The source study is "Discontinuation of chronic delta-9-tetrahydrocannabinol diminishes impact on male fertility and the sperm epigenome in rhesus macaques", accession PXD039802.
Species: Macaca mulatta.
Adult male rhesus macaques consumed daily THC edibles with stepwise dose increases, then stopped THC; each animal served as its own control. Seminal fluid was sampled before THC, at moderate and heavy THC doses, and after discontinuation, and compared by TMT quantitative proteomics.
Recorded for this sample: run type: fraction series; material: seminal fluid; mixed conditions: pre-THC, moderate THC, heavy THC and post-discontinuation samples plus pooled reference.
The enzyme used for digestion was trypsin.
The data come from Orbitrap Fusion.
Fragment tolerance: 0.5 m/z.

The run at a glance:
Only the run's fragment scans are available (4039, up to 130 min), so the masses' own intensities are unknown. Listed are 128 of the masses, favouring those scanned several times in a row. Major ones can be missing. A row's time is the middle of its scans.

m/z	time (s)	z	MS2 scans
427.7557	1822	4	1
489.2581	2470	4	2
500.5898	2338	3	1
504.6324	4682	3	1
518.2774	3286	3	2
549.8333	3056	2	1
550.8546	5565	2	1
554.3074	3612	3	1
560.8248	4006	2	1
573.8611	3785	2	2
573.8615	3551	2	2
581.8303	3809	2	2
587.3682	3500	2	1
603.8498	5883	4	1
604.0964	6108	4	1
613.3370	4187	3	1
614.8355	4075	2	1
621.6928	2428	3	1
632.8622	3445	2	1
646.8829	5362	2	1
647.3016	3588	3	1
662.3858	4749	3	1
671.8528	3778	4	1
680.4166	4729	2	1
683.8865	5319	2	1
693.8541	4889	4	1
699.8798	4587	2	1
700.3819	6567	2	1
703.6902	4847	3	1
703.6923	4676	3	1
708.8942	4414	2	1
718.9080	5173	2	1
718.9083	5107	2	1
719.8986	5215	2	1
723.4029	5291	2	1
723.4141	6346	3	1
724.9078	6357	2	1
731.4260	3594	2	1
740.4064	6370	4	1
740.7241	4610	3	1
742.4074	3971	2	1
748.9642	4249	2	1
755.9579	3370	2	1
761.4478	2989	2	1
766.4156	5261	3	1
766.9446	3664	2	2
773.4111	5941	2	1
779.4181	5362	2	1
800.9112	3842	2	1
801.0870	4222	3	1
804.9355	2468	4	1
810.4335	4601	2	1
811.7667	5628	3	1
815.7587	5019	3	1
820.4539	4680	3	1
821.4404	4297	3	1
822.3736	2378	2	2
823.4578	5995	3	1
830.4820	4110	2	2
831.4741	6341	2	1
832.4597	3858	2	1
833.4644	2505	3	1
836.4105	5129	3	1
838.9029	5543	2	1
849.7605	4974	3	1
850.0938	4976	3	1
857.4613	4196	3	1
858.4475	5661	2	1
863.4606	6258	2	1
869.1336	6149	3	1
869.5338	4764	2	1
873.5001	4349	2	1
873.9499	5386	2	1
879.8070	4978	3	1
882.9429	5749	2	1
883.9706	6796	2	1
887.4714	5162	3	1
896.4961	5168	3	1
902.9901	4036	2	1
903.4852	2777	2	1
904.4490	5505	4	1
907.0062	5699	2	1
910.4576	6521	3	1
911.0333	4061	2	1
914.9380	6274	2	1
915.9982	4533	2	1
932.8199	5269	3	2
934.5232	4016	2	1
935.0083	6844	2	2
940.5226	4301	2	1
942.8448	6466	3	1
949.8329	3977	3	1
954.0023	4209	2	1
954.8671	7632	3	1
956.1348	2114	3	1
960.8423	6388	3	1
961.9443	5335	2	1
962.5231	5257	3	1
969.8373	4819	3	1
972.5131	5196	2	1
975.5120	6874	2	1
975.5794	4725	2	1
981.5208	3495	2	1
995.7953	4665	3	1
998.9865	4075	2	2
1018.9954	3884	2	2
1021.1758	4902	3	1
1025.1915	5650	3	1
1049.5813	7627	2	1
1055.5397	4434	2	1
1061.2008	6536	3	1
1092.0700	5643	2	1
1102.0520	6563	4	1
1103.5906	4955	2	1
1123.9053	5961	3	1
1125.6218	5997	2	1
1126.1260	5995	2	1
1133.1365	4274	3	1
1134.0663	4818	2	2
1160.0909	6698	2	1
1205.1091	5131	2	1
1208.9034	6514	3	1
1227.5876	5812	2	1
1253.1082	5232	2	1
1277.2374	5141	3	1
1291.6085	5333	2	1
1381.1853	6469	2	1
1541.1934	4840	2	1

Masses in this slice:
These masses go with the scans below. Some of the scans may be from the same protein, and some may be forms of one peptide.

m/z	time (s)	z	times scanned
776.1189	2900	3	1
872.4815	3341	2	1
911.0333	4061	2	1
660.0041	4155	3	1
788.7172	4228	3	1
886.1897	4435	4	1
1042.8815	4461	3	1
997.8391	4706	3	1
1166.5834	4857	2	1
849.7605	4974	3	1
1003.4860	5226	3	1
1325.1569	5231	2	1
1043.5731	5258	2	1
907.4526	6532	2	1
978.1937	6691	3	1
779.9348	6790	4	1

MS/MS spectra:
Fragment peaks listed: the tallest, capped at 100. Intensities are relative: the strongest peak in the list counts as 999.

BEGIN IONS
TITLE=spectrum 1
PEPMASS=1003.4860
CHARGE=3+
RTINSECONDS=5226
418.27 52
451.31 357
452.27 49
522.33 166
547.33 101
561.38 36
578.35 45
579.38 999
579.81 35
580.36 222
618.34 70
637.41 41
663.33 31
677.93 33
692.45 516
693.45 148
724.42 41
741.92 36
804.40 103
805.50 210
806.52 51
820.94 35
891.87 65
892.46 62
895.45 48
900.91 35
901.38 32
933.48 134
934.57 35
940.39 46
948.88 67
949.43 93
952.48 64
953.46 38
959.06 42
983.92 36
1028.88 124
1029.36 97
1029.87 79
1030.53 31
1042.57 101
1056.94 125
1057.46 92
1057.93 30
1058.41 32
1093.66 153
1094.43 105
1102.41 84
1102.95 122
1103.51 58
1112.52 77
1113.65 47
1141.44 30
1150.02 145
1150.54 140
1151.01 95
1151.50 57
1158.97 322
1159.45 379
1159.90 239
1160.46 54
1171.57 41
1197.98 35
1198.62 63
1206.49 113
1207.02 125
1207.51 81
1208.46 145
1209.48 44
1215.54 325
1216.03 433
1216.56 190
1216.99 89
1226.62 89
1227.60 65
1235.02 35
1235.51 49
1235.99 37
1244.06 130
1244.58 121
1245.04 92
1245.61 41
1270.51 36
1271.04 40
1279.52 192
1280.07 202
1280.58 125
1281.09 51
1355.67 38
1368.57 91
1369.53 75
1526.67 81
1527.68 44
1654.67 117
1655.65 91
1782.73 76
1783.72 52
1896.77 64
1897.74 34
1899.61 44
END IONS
Fragment annotation:
y3: 579.38
y4: 692.45
b18++: 1216.03
b17++: 1159.45
y1: 451.31
y5: 805.50
b20++: 1279.52
y2: 522.33
b16-H2O++ or b7: 1093.66
y4 isotope: 693.45
b17-H2O++: 1150.02
b8: 1208.46
b6: 933.48
b19++: 1244.06
b15++: 1028.88
b12: 1654.67
b18-H2O++: 1206.49
b5: 804.40
b2: 547.33
b9: 1368.57
b12 isotope: 1655.65
y8: 1226.62
b16++: 1102.41
b11: 1526.67
y7: 1112.52
b13: 1782.73
b9 isotope: 1369.53
b3: 618.34
b14++: 948.88
y8 isotope: 1227.60
b14: 1896.77
y6: 952.48
b13 isotope: 1783.72
b1: 418.27
y5 isotope: 806.52
y1 isotope: 452.27
y7 isotope: 1113.65
b8 isotope: 1209.48
b11 isotope: 1527.68
y6 isotope: 953.46
y3-H2O: 561.38
b20-H2O++: 1270.51
y10++: 741.92
y12++: 820.94
b19-H2O++: 1235.02
y13++: 900.91
b14 isotope: 1897.74
y9++: 677.93
Hits: {"[+304.2071]-LEAGEEC[+57.0215]DC[+57.0215]GTQQNC[+57.0215]FLLGAK[+304.2071]": "99%"}

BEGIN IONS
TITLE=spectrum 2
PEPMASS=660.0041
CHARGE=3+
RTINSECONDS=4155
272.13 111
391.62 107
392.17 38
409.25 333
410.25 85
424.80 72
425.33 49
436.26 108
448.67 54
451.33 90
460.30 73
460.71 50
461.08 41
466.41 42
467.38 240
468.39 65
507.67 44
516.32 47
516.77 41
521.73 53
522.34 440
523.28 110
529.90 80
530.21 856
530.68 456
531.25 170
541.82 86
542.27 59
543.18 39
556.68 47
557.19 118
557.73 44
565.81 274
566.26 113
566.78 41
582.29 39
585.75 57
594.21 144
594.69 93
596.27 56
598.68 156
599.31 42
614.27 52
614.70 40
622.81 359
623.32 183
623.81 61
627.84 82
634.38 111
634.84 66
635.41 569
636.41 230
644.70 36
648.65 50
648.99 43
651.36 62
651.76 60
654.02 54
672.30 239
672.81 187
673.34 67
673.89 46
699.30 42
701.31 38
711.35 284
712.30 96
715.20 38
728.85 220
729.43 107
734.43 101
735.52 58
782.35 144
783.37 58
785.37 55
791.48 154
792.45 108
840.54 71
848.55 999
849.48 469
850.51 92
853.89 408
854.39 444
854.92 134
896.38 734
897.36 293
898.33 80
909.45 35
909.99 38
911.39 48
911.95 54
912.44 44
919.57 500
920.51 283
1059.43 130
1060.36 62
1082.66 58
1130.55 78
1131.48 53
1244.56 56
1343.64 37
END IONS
Fragment annotation:
y8: 848.55
b6++: 530.21
b5: 896.38
y5: 635.41
y9: 919.57
y8 isotope: 849.48
b13++: 854.39
y4: 522.34
b9++: 622.81
y3: 409.25
b5 isotope: 897.36
b3: 711.35
y9 isotope: 920.51
b7++: 565.81
b10++: 672.30
y5 isotope: 636.41
b11++: 728.85
y11++: 598.68
y7: 791.48
b8++: 594.21
b4: 782.35
b6: 1059.43
y2: 272.13
y12++: 634.38
y4 isotope: 523.28
b1: 436.26
y6: 734.43
b3 isotope: 712.30
y10++: 541.82
y3 isotope: 410.25
b7: 1130.55
y9++: 460.30
y8++: 424.80
b6 isotope: 1060.36
y6 isotope: 735.52
b4 isotope: 783.37
y10: 1082.66
b9: 1244.56
b2: 596.27
b12++: 785.37
b7 isotope: 1131.48
b10: 1343.64
Hits: {"[+304.2071]-MC[+57.0215]DANYAGGVLLHPR": "99%"}

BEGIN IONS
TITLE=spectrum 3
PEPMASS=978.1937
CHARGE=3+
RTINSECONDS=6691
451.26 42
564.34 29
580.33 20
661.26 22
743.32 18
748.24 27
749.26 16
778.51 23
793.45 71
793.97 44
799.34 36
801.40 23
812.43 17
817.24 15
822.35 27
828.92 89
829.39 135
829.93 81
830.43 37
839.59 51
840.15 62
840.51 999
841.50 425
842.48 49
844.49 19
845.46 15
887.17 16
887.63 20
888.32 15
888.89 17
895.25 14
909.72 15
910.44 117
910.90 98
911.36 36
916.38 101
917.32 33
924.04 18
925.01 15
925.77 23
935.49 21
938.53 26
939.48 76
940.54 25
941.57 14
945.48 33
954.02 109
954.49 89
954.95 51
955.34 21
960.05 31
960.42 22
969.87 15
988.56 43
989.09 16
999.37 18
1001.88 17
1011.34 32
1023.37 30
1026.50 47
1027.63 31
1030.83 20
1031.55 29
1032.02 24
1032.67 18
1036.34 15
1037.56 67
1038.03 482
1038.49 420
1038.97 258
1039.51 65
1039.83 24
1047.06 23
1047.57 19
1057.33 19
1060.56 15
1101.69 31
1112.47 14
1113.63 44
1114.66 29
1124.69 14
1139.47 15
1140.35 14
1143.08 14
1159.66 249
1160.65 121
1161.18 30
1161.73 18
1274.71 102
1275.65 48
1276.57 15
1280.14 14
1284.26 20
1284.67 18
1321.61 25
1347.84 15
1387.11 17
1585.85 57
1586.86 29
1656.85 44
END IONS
Fragment annotation:
y4: 840.51
b17-H2O++: 1038.03
y4 isotope: 841.50
b8: 1159.66
b13++: 829.39
b8 isotope: 1160.65
b14++: 910.44
b15++: 954.02
b9: 1274.71
y5: 939.48
b12++: 793.45
b12: 1585.85
b9 isotope: 1275.65
y6: 1026.50
b13: 1656.85
y7: 1113.63
b16-H2O++: 988.56
y1: 451.26
y17++: 1101.69
y6 isotope: 1027.63
b12 isotope: 1586.86
y7 isotope: 1114.66
y5 isotope: 940.54
b17++: 1047.06
y13++: 887.63
Hits: {"[+304.2071]-LVVDLTDVDPDVAYSSVPYEK[+304.2071]": "99%"}

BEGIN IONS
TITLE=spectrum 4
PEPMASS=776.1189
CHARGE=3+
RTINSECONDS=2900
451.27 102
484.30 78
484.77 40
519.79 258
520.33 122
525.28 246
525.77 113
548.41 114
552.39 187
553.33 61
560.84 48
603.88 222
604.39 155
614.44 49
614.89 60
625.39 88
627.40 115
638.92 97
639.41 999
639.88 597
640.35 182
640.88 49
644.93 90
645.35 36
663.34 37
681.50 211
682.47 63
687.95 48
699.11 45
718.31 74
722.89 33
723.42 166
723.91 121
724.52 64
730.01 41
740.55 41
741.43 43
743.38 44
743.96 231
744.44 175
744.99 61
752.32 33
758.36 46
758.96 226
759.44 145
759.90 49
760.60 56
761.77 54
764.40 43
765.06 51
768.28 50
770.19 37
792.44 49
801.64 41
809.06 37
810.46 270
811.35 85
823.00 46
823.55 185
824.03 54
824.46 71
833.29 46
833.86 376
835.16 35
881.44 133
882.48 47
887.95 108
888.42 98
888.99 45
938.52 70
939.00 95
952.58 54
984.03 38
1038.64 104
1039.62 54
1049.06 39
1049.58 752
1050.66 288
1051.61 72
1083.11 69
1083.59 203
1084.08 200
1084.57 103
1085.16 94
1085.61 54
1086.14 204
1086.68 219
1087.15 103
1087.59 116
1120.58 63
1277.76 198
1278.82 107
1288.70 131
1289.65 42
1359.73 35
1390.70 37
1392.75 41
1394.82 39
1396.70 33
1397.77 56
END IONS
Fragment annotation:
b7++: 639.41
y7: 1049.58
y7 isotope: 1050.66
y4: 810.46
b4++: 519.79
y7++: 525.28
b10++: 758.96
b6++: 603.88
y3: 681.50
b7: 1277.76
y2: 552.39
b11++: 823.55
b9++: 723.42
y5: 881.44
y10: 1288.70
b12++: 887.95
b7 isotope: 1278.82
b4: 1038.64
y1: 451.27
b13++: 939.00
y10++: 644.93
y4 isotope: 811.35
y8: 1120.58
y3 isotope: 682.47
y2 isotope: 553.33
b4 isotope: 1039.62
y6: 952.58
y4-H2O: 792.44
b8++: 687.95
y8++: 560.84
y5 isotope: 882.48
y10 isotope: 1289.65
y11: 1359.73
Hits: {"[+304.2071]-K[+304.2071]TEAPAAPAAQ[+0.9840]ETK[+304.2071]": "99%"}

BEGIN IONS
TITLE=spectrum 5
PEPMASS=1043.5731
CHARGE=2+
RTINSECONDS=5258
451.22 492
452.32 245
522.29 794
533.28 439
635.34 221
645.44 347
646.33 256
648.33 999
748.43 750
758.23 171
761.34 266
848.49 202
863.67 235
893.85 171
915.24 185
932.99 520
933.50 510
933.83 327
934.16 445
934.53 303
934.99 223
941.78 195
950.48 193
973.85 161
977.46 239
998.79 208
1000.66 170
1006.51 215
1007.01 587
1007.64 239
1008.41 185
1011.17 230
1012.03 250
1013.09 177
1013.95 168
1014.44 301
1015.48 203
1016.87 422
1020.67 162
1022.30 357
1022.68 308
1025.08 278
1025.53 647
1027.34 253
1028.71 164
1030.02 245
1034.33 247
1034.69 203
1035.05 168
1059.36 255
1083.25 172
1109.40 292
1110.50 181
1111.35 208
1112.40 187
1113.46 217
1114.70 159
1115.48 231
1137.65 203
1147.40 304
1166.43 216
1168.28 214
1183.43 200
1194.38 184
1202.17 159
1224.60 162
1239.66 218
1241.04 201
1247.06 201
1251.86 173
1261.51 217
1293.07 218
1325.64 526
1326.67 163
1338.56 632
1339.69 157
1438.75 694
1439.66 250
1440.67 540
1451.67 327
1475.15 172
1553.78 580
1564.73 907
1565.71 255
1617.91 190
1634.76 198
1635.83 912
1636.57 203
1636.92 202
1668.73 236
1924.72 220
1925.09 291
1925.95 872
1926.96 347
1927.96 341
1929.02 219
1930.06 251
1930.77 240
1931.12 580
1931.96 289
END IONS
Fragment annotation:
b3: 648.33
b12: 1635.83
b11: 1564.73
y2: 522.29
y4: 748.43
y10: 1438.75
b9: 1338.56
y11: 1553.78
y9: 1325.64
y1: 451.22
b2: 533.28
b10: 1451.67
b7: 1109.40
b4: 761.34
b11 isotope: 1565.71
y10 isotope: 1439.66
y6: 977.46
y12: 1668.73
y3: 635.34
y7: 1137.65
precursor-H2O++: 1034.69
b5: 848.49
b7 isotope: 1110.50
y9 isotope: 1326.67
b9 isotope: 1339.69
Hits: {"[+304.2071]-LDDLSTC[+57.0215]NDLIAK[+304.2071]": "98%"}

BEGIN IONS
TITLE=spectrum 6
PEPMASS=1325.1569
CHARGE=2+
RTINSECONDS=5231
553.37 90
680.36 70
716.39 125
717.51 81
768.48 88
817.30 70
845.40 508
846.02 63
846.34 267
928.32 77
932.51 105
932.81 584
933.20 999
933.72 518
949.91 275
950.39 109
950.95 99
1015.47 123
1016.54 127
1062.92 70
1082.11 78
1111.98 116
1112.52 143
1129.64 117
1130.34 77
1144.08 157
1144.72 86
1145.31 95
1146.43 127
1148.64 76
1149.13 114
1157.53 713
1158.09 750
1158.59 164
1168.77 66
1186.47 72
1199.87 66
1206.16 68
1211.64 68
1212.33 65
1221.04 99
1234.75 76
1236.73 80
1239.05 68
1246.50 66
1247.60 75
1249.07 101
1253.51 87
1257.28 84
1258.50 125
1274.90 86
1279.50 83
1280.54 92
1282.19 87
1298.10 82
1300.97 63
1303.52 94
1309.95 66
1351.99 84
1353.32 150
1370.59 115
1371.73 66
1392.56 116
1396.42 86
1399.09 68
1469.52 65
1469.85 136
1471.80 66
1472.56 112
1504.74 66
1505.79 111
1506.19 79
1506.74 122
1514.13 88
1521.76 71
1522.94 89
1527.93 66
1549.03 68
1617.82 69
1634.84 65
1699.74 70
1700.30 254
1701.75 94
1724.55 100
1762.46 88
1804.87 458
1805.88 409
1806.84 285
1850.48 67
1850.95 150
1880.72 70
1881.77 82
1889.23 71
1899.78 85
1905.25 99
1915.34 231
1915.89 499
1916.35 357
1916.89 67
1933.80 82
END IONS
Fragment annotation:
b14++: 1157.53
b4: 845.40
y13: 1804.87
y13 isotope: 1805.88
b3: 716.39
y6: 1015.47
y9: 1392.56
b9: 1370.59
b2: 553.37
y4: 768.48
y8: 1279.50
y14: 1933.80
y5: 928.32
y10: 1521.76
b9 isotope: 1371.73
y10-NH3: 1504.74
b10: 1471.80
b11: 1634.84
Hits: {"[+304.2071]-TFYEPGEEITYSC[+57.0215]K[+304.2071]PGY": "99%"}

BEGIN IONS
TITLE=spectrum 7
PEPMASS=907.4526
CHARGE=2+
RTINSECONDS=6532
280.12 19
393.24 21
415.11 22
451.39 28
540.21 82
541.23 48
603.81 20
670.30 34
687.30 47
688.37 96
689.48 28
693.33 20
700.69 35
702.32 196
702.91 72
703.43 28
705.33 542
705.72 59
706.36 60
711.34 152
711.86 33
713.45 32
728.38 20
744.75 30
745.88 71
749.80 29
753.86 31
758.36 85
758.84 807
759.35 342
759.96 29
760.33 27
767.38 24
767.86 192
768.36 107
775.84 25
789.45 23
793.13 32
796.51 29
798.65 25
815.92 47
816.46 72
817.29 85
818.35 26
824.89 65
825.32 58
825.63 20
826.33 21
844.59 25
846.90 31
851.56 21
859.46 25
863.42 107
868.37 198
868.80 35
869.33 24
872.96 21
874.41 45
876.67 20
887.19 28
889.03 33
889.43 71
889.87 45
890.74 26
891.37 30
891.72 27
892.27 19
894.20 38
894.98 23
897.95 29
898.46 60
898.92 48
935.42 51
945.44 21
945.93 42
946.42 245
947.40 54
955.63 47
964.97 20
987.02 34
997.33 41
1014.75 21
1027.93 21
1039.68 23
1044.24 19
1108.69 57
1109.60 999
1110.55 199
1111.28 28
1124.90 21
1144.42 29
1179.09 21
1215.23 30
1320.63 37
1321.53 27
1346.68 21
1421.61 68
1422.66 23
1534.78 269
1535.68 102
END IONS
Fragment annotation:
b6: 1109.60
y6: 705.33
b10: 1534.78
b5: 946.42
b6 isotope: 1110.55
y7: 868.37
b10 isotope: 1535.68
y6-NH3: 688.37
b4: 817.29
b9: 1421.61
b5 isotope: 947.40
y6-H2O: 687.30
y8: 997.33
b8: 1320.63
b3: 670.30
y9: 1144.42
y6-NH3 isotope: 689.48
b8 isotope: 1321.53
b4 isotope: 818.35
b9 isotope: 1422.66
a4: 789.45
y3: 393.24
y2: 280.12
Hits: {"[+304.2071]-YTTFEYPNTINF": "99%"}

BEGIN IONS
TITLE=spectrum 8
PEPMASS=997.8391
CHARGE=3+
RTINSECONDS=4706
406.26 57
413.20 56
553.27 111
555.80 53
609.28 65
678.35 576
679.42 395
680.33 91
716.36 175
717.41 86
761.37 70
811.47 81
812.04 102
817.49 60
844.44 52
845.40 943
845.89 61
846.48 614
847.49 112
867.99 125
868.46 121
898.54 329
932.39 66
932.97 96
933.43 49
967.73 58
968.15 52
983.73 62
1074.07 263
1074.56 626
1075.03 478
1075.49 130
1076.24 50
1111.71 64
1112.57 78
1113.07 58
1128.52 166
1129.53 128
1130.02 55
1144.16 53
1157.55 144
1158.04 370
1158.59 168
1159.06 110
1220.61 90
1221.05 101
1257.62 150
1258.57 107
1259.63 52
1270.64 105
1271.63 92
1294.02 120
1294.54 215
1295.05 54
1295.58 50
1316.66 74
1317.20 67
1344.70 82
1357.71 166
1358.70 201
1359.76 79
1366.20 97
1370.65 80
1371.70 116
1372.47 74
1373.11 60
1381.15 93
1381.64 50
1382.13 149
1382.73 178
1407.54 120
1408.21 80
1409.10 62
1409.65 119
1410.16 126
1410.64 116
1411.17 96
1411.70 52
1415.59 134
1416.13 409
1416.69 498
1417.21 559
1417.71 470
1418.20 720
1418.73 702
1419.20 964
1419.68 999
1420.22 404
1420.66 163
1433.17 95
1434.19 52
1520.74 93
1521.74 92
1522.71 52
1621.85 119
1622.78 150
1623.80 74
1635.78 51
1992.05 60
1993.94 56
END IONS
Compared with scan 6, this peptide measures about 342.20 Da heavier. Shared peaks include scan 6's b2, b3, b4 and b9. Moved by the same mass: that scan's y5 to 1270.64 (y8 here), y6 to 1357.71 (y9 here), y8 to 1621.85 (y11 here).
Fragment annotation:
b4: 845.40
y6: 678.35
b14++: 1158.04
y16++: 1074.07
b3: 716.36
y9: 1357.71
b7: 1128.52
b8: 1257.62
y11 isotope: 1622.78
b7 isotope: 1129.53
y12++: 867.99
y19++: 1294.02
y11: 1621.85
b19++: 1409.65
b2: 553.27
b8 isotope: 1258.57
y8: 1270.64
y10: 1520.74
y10 isotope: 1521.74
y8 isotope: 1271.63
b3 isotope: 717.41
y11++: 811.47
b9: 1370.65
y10++: 761.37
b1: 406.26
y7++: 555.80
Hits: {"[+304.2071]-TFYEPGEEITYSC[+57.0215]K[+304.2071]PGYVSR": "99%"}

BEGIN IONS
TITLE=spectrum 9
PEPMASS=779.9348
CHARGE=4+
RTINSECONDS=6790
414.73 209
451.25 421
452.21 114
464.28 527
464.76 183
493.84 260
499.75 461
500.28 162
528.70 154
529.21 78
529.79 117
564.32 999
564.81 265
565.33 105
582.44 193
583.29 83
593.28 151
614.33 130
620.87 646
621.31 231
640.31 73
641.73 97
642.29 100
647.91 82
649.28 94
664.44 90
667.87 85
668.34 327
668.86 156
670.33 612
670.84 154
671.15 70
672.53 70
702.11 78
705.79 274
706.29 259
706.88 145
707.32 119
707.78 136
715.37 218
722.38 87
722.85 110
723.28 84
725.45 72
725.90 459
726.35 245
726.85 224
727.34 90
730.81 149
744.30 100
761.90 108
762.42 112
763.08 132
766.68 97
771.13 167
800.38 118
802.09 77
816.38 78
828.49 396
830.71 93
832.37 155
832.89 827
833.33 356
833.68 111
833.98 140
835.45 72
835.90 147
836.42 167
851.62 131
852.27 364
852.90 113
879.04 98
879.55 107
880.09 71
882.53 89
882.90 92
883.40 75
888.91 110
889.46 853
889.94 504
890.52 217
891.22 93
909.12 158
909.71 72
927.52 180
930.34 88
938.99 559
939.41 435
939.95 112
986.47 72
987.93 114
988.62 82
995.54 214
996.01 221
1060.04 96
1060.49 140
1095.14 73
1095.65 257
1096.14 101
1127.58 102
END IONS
Fragment annotation:
y2: 564.32
y12++: 889.46
y11++: 832.89
y13++: 938.99
y9++: 725.90
y1: 451.25
b5: 828.49
y8++: 668.34
y16++: 1095.65
b4: 715.37
y14++: 995.54
b6: 927.52
y1 isotope: 452.21
b8: 1127.58
y15++: 1060.04
Hits: {"[+304.2071]-SPPELVAEIVLVDDFSDREHLK[+304.2071]": "99%"}

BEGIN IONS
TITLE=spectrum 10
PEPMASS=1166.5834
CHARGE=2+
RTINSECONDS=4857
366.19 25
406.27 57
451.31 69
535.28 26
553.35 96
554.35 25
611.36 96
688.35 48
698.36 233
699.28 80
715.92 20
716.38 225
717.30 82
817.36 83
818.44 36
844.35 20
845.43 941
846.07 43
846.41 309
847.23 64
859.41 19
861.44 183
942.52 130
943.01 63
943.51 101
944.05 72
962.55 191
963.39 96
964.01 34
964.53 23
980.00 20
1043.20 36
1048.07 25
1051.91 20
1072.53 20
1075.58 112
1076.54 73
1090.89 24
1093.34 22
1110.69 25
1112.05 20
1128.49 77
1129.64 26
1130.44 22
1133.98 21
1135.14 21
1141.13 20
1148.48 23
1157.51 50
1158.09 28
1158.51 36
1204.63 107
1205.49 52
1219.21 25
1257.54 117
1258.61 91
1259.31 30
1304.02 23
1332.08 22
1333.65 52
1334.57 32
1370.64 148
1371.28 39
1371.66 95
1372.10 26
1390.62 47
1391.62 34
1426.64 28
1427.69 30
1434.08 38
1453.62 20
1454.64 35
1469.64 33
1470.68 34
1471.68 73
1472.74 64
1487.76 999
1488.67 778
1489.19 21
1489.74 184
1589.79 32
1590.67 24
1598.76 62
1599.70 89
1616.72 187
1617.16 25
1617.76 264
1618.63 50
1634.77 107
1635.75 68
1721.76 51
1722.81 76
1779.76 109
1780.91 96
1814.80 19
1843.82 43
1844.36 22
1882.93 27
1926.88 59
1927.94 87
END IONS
Relative to scan 6, the neutral mass is about 317.15 Da lighter. The peaks in common include scan 6's b2, b3, b4, b9, b10 and b11. Moved by the same mass: that scan's y4 to 451.31 (y1 here), y5 to 611.36 (y2 here), y8 to 962.55 (y5 here), y9 to 1075.58 (y6 here), y10 to 1204.63 (y7 here).
Fragment annotation:
y10: 1487.76
b4: 845.43
y10 isotope: 1488.67
b11-NH3: 1617.76
y3 or b3-H2O: 698.36
b3: 716.38
y5: 962.55
y11: 1616.72
y4: 861.44
b9: 1370.64
b5: 942.52
b8: 1257.54
y6: 1075.58
y12: 1779.76
b11: 1634.77
y7: 1204.63
y5 isotope: 963.39
b2: 553.35
y12 isotope: 1780.91
y2: 611.36
b8 isotope: 1258.61
y11-NH3: 1599.70
a4: 817.36
b3 isotope: 717.30
b7: 1128.49
y6 isotope: 1076.54
b10: 1471.68
y1: 451.31
b11 isotope: 1635.75
b10 isotope: 1472.74
y11-H2O: 1598.76
y13: 1926.88
b1: 406.27
y7 isotope: 1205.49
y8: 1333.65
b12: 1721.76
b11-NH3 isotope: 1618.63
a3: 688.35
y9: 1390.62
y13++: 964.01
y9 isotope: 1391.62
y10-NH3: 1470.68
y10-H2O: 1469.64
y8 isotope: 1334.57
b2-H2O: 535.28
b7 isotope: 1129.64
b2 isotope: 554.35
y4-NH3: 844.35
b10-H2O: 1453.62
Hits: {"[+304.2071]-TFYEPGEEITYSC[+57.0215]K[+304.2071]": "99%"}

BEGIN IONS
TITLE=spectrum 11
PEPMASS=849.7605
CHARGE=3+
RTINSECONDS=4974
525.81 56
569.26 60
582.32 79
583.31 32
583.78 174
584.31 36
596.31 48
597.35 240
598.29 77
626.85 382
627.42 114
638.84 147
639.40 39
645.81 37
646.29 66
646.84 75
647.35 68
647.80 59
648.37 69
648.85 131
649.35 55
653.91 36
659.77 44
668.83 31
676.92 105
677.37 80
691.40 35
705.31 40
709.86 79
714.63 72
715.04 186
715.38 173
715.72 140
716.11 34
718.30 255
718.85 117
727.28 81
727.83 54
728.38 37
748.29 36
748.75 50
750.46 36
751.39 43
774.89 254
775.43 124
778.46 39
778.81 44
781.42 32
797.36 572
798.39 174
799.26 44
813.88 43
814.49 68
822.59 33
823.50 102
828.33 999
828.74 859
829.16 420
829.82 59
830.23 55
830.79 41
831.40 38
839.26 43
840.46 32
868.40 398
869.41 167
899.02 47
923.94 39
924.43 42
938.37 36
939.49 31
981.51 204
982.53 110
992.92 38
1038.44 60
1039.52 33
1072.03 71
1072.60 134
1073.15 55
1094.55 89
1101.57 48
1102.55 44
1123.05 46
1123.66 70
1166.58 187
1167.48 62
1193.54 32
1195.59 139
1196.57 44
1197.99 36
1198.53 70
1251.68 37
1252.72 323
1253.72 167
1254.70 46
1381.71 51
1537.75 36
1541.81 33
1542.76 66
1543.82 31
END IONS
Fragment annotation:
y6: 797.36
y7: 868.40
b9-H2O++: 718.30
b10-H2O++: 774.89
b2: 597.35
y8: 981.51
b7: 1166.58
b7++: 583.78
y6 isotope: 798.39
y7 isotope: 869.41
y10: 1195.59
y8 isotope: 982.53
b8++: 676.92
b4: 823.50
y9: 1094.55
b9++: 727.28
b7 isotope: 1167.48
b6: 1038.44
y11: 1381.71
b16++: 1123.05
y10 isotope: 1196.57
y11++: 691.40
b6 isotope: 1039.52
Hits: {"[+304.2071]-YEPETNQWTLIAPMHEQR": "99%"}

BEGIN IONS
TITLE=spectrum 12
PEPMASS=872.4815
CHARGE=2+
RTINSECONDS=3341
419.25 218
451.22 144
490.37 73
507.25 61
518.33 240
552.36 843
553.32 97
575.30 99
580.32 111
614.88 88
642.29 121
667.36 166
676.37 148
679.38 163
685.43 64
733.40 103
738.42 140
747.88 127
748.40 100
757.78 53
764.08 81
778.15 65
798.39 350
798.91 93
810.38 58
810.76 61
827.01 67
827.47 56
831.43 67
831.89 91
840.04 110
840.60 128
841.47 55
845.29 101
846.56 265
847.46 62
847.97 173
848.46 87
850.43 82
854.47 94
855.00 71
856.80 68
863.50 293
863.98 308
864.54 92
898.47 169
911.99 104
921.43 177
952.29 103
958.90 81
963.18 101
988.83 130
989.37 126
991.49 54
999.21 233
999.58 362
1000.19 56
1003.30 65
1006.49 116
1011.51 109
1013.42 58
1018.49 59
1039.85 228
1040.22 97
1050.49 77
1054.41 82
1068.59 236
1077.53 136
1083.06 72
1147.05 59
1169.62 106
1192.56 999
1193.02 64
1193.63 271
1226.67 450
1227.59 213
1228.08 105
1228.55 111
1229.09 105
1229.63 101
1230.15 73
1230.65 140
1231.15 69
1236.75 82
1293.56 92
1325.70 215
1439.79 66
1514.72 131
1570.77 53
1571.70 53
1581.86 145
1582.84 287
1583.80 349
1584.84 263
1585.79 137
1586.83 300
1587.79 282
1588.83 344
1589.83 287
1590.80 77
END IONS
Fragment annotation:
b9: 1192.56
y2: 552.36
y9: 1226.67
precursor-H2O++: 863.50
b6: 846.56
b2: 518.33
y7: 1068.59
b1: 419.25
y10: 1325.70
y9 isotope: 1227.59
y5: 898.47
y3: 667.36
b4: 676.37
y1: 451.22
y4: 738.42
b8: 1077.53
b7: 1006.49
y6: 1011.51
y8: 1169.62
b5: 733.40
b3: 575.30
y2 isotope: 553.32
b10: 1293.56
y7-H2O: 1050.49
a2: 490.37
b6 isotope: 847.46
Hits: {"[+304.2071]-NVGTGLC[+57.0215]ADTK[+304.2071]": "99%"}

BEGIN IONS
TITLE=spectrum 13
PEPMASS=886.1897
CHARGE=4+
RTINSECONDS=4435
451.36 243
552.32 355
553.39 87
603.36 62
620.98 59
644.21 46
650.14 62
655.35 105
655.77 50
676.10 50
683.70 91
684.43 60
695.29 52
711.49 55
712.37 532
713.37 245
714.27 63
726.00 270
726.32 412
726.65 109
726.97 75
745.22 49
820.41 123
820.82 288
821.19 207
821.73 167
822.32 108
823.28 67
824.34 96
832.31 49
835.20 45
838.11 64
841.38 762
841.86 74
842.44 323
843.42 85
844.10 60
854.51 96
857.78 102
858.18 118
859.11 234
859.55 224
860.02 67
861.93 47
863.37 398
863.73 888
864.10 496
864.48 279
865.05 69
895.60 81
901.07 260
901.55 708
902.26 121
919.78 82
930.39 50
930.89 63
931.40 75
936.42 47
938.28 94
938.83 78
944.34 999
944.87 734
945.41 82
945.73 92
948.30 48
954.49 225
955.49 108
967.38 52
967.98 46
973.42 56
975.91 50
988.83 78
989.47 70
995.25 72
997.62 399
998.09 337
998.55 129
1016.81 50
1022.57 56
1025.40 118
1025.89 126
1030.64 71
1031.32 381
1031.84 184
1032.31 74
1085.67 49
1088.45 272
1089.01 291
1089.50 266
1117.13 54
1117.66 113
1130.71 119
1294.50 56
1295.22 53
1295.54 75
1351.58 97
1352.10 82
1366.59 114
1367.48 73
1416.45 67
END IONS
Fragment annotation:
b20+++: 944.34
b18+++: 863.73
y4: 841.38
y3: 712.37
b14+++: 726.32
b21+++: 997.62
b13++ or b22+++: 1031.32
y2: 552.32
b14++: 1089.01
y3 isotope: 713.37
y1: 451.36
y5: 954.49
b9++: 821.19
y9: 1366.59
y5 isotope: 955.49
y8++: 655.35
b19++: 1351.58
y4-NH3: 824.34
y2 isotope: 553.39
a3: 895.60
y9 isotope: 1367.48
b11++: 930.89
b18++: 1294.50
b15++: 1117.13
Hits: {"[+304.2071]-DK[+304.2071]ATFGC[+57.0215]HDGYSLDGPEEIEC[+57.0215]TK[+304.2071]": "99%"}

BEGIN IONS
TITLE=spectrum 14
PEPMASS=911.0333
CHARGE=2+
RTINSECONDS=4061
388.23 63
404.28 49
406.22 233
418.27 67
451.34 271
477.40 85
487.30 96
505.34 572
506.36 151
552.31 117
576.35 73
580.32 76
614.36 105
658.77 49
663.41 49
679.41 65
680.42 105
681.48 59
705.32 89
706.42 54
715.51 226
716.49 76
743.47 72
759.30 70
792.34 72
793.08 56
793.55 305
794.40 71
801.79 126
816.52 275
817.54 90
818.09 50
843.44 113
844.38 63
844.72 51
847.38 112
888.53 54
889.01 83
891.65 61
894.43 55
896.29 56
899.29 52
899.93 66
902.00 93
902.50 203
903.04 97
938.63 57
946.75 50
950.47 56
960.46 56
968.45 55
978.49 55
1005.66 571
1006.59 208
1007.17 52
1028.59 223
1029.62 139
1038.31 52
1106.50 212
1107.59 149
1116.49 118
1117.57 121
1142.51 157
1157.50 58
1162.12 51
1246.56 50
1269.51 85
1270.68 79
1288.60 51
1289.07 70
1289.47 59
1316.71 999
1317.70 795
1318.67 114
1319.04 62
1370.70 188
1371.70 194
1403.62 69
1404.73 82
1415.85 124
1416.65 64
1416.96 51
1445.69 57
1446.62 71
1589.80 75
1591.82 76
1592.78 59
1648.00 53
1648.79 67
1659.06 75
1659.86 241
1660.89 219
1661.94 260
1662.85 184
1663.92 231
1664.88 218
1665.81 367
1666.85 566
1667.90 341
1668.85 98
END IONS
Fragment annotation:
y9: 1316.71
y9 isotope: 1317.70
b2: 505.34
y6: 1005.66
y4: 793.55
b5: 816.52
y1: 451.34
b1: 406.22
b4: 715.51
b7: 1028.59
y7: 1106.50
y6 isotope: 1006.59
b10 isotope: 1371.70
b10: 1370.70
b8: 1142.51
b2 isotope: 506.36
y7 isotope: 1107.59
b7 isotope: 1029.62
y10: 1415.85
b2-H2O: 487.30
precursor-H2O++: 902.00
b5 isotope: 817.54
a2: 477.40
b4 isotope: 716.49
y2: 580.32
y4 isotope: 794.40
y3: 679.41
Hits: {"[+304.2071]-TVPITPDNVEK[+304.2071]": "99%"}

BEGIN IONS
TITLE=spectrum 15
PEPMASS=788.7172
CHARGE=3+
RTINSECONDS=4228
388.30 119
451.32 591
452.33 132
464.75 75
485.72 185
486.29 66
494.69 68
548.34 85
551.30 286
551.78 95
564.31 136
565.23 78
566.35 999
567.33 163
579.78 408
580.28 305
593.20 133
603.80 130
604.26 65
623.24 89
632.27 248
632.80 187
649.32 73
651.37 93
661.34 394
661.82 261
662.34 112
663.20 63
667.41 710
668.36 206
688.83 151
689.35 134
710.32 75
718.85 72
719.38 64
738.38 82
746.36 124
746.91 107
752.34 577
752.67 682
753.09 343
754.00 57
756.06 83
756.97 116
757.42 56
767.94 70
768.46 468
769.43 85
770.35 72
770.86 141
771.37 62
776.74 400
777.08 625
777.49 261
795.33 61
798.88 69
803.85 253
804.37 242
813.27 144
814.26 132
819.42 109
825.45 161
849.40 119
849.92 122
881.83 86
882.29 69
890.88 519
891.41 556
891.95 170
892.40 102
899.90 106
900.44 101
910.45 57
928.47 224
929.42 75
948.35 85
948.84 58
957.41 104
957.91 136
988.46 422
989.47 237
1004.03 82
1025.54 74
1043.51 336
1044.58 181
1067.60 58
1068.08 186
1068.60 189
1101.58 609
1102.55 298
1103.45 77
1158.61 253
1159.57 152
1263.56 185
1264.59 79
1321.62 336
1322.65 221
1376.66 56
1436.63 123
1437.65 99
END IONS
Fragment annotation:
y2: 566.35
y3: 667.41
b7: 1101.58
y1: 451.32
b13-H2O++: 890.88
y4: 768.46
b6: 988.46
b8++: 579.78
b9++: 661.34
y6: 1043.51
b9: 1321.62
b7 isotope: 1102.55
b7++: 551.30
b8: 1158.61
y8++: 632.27
b6 isotope: 989.47
y5: 928.47
b9 isotope: 1322.65
y3 isotope: 668.36
y8: 1263.56
y6 isotope: 1044.58
y2 isotope: 567.33
b5: 825.45
b8 isotope: 1159.57
y9++: 688.83
y10++: 770.86
b2: 564.31
b14++: 957.91
y1 isotope: 452.33
y7++: 603.80
b10: 1436.63
b12++: 849.40
b13++: 899.90
b10 isotope: 1437.65
b3: 651.37
y4 isotope: 769.43
y2-H2O: 548.34
b4: 738.38
y8 isotope: 1264.59
y5++: 464.75
y5 isotope: 929.42
y6-H2O: 1025.54
y3-H2O: 649.32
b10++: 718.85
b11++: 798.88
y5-H2O: 910.45
y9: 1376.66
Hits: {"[+304.2071]-C[+57.0215]VSSSYLGYDC[+57.0215]TTDK[+304.2071]": "99%"}

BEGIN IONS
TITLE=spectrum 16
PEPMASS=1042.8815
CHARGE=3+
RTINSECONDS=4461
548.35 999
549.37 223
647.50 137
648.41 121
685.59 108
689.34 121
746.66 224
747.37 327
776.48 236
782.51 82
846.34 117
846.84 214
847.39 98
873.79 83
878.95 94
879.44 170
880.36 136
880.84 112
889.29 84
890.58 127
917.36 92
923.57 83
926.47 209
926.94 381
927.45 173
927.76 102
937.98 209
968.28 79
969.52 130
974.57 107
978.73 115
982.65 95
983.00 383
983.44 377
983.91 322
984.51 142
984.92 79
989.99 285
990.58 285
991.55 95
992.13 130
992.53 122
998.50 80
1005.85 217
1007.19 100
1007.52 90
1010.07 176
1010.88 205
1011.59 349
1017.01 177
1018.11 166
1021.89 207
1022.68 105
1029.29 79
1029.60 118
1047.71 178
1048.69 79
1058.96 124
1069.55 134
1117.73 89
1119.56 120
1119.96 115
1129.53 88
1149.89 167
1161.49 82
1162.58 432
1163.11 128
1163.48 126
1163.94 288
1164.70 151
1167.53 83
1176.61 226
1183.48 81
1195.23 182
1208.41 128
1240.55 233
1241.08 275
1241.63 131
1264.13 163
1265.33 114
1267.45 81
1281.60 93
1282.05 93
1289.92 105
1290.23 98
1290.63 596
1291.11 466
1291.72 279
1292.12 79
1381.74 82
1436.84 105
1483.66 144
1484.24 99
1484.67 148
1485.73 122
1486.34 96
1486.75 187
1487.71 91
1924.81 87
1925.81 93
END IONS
Fragment annotation:
y2: 548.35
b17++: 1290.63
y8: 1162.58
b11++: 983.00
b10++: 926.94
b7++: 747.37
y6 or y15++: 990.58
y4: 776.48
b16++: 1240.55
y2 isotope: 549.37
y7: 1047.71
b2-H2O: 879.44
y3: 647.50
b6++: 689.34
b14++ or a4: 1119.56
y7-H2O: 1029.60
b9++: 846.34
b4-H2O: 1129.53
y11++ or b8++: 782.51
y7 isotope: 1048.69
Hits: {"[+304.2071]-K[+304.2071]C[+57.0215]SYTEDAQC[+57.0215]IDGTIEVPK[+304.2071]": "99%"}

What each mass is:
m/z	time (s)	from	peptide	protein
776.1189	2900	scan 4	[+304.2071]-K[+304.2071]TEAPAAPAAQ[+0.9840]ETK[+304.2071]	BASP1
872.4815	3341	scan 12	[+304.2071]-NVGTGLC[+57.0215]ADTK[+304.2071]	GALNT10
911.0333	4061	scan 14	[+304.2071]-TVPITPDNVEK[+304.2071]	KLHL10
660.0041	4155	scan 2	[+304.2071]-MC[+57.0215]DANYAGGVLLHPR	ADAM2
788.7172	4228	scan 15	[+304.2071]-C[+57.0215]VSSSYLGYDC[+57.0215]TTDK[+304.2071]	ADAM2
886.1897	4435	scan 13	[+304.2071]-DK[+304.2071]ATFGC[+57.0215]HDGYSLDGPEEIEC[+57.0215]TK[+304.2071]	APOH
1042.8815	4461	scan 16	[+304.2071]-K[+304.2071]C[+57.0215]SYTEDAQC[+57.0215]IDGTIEVPK[+304.2071]	APOH
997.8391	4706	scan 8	[+304.2071]-TFYEPGEEITYSC[+57.0215]K[+304.2071]PGYVSR	APOH
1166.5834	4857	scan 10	[+304.2071]-TFYEPGEEITYSC[+57.0215]K[+304.2071]	APOH
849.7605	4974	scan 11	[+304.2071]-YEPETNQWTLIAPMHEQR	KLHL10
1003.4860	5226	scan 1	[+304.2071]-LEAGEEC[+57.0215]DC[+57.0215]GTQQNC[+57.0215]FLLGAK[+304.2071]	ADAM2
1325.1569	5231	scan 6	[+304.2071]-TFYEPGEEITYSC[+57.0215]K[+304.2071]PGY	APOH
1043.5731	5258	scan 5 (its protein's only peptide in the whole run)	[+304.2071]-LDDLSTC[+57.0215]NDLIAK[+304.2071]	OSBP2 (rests on one peptide)
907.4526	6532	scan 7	[+304.2071]-YTTFEYPNTINF	APOH
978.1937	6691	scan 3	[+304.2071]-LVVDLTDVDPDVAYSSVPYEK[+304.2071]	LTA4H
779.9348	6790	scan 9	[+304.2071]-SPPELVAEIVLVDDFSDREHLK[+304.2071]	GALNT10

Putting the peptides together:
- Scans 1, 2 and 15: 3 peptides of Disintegrin and metalloproteinase domain-containing protein 2 (ADAM2, F7HJK0). These scans cover residues 286-300, 392-412 and 606-620 of its 735 residues.
- Scans 6, 7, 8, 10, 13 and 16: 6 peptides of Beta-2-glycoprotein 1 (APOH, F6UM69). These scans cover residues 66-85, 124-135, 254-276 and 332-350 of its 371 residues.
- Scans 9 and 12: 2 peptides of Polypeptide N-acetylgalactosaminyltransferase (GALNT10, F7BKN0). These scans cover residues 172-193 and 465-475 of its 603 residues.
- Scans 11 and 14: 2 peptides of Kelch-like protein 10 (KLHL10, G7NIJ7). These scans cover residues 101-111 and 406-423 of its 608 residues.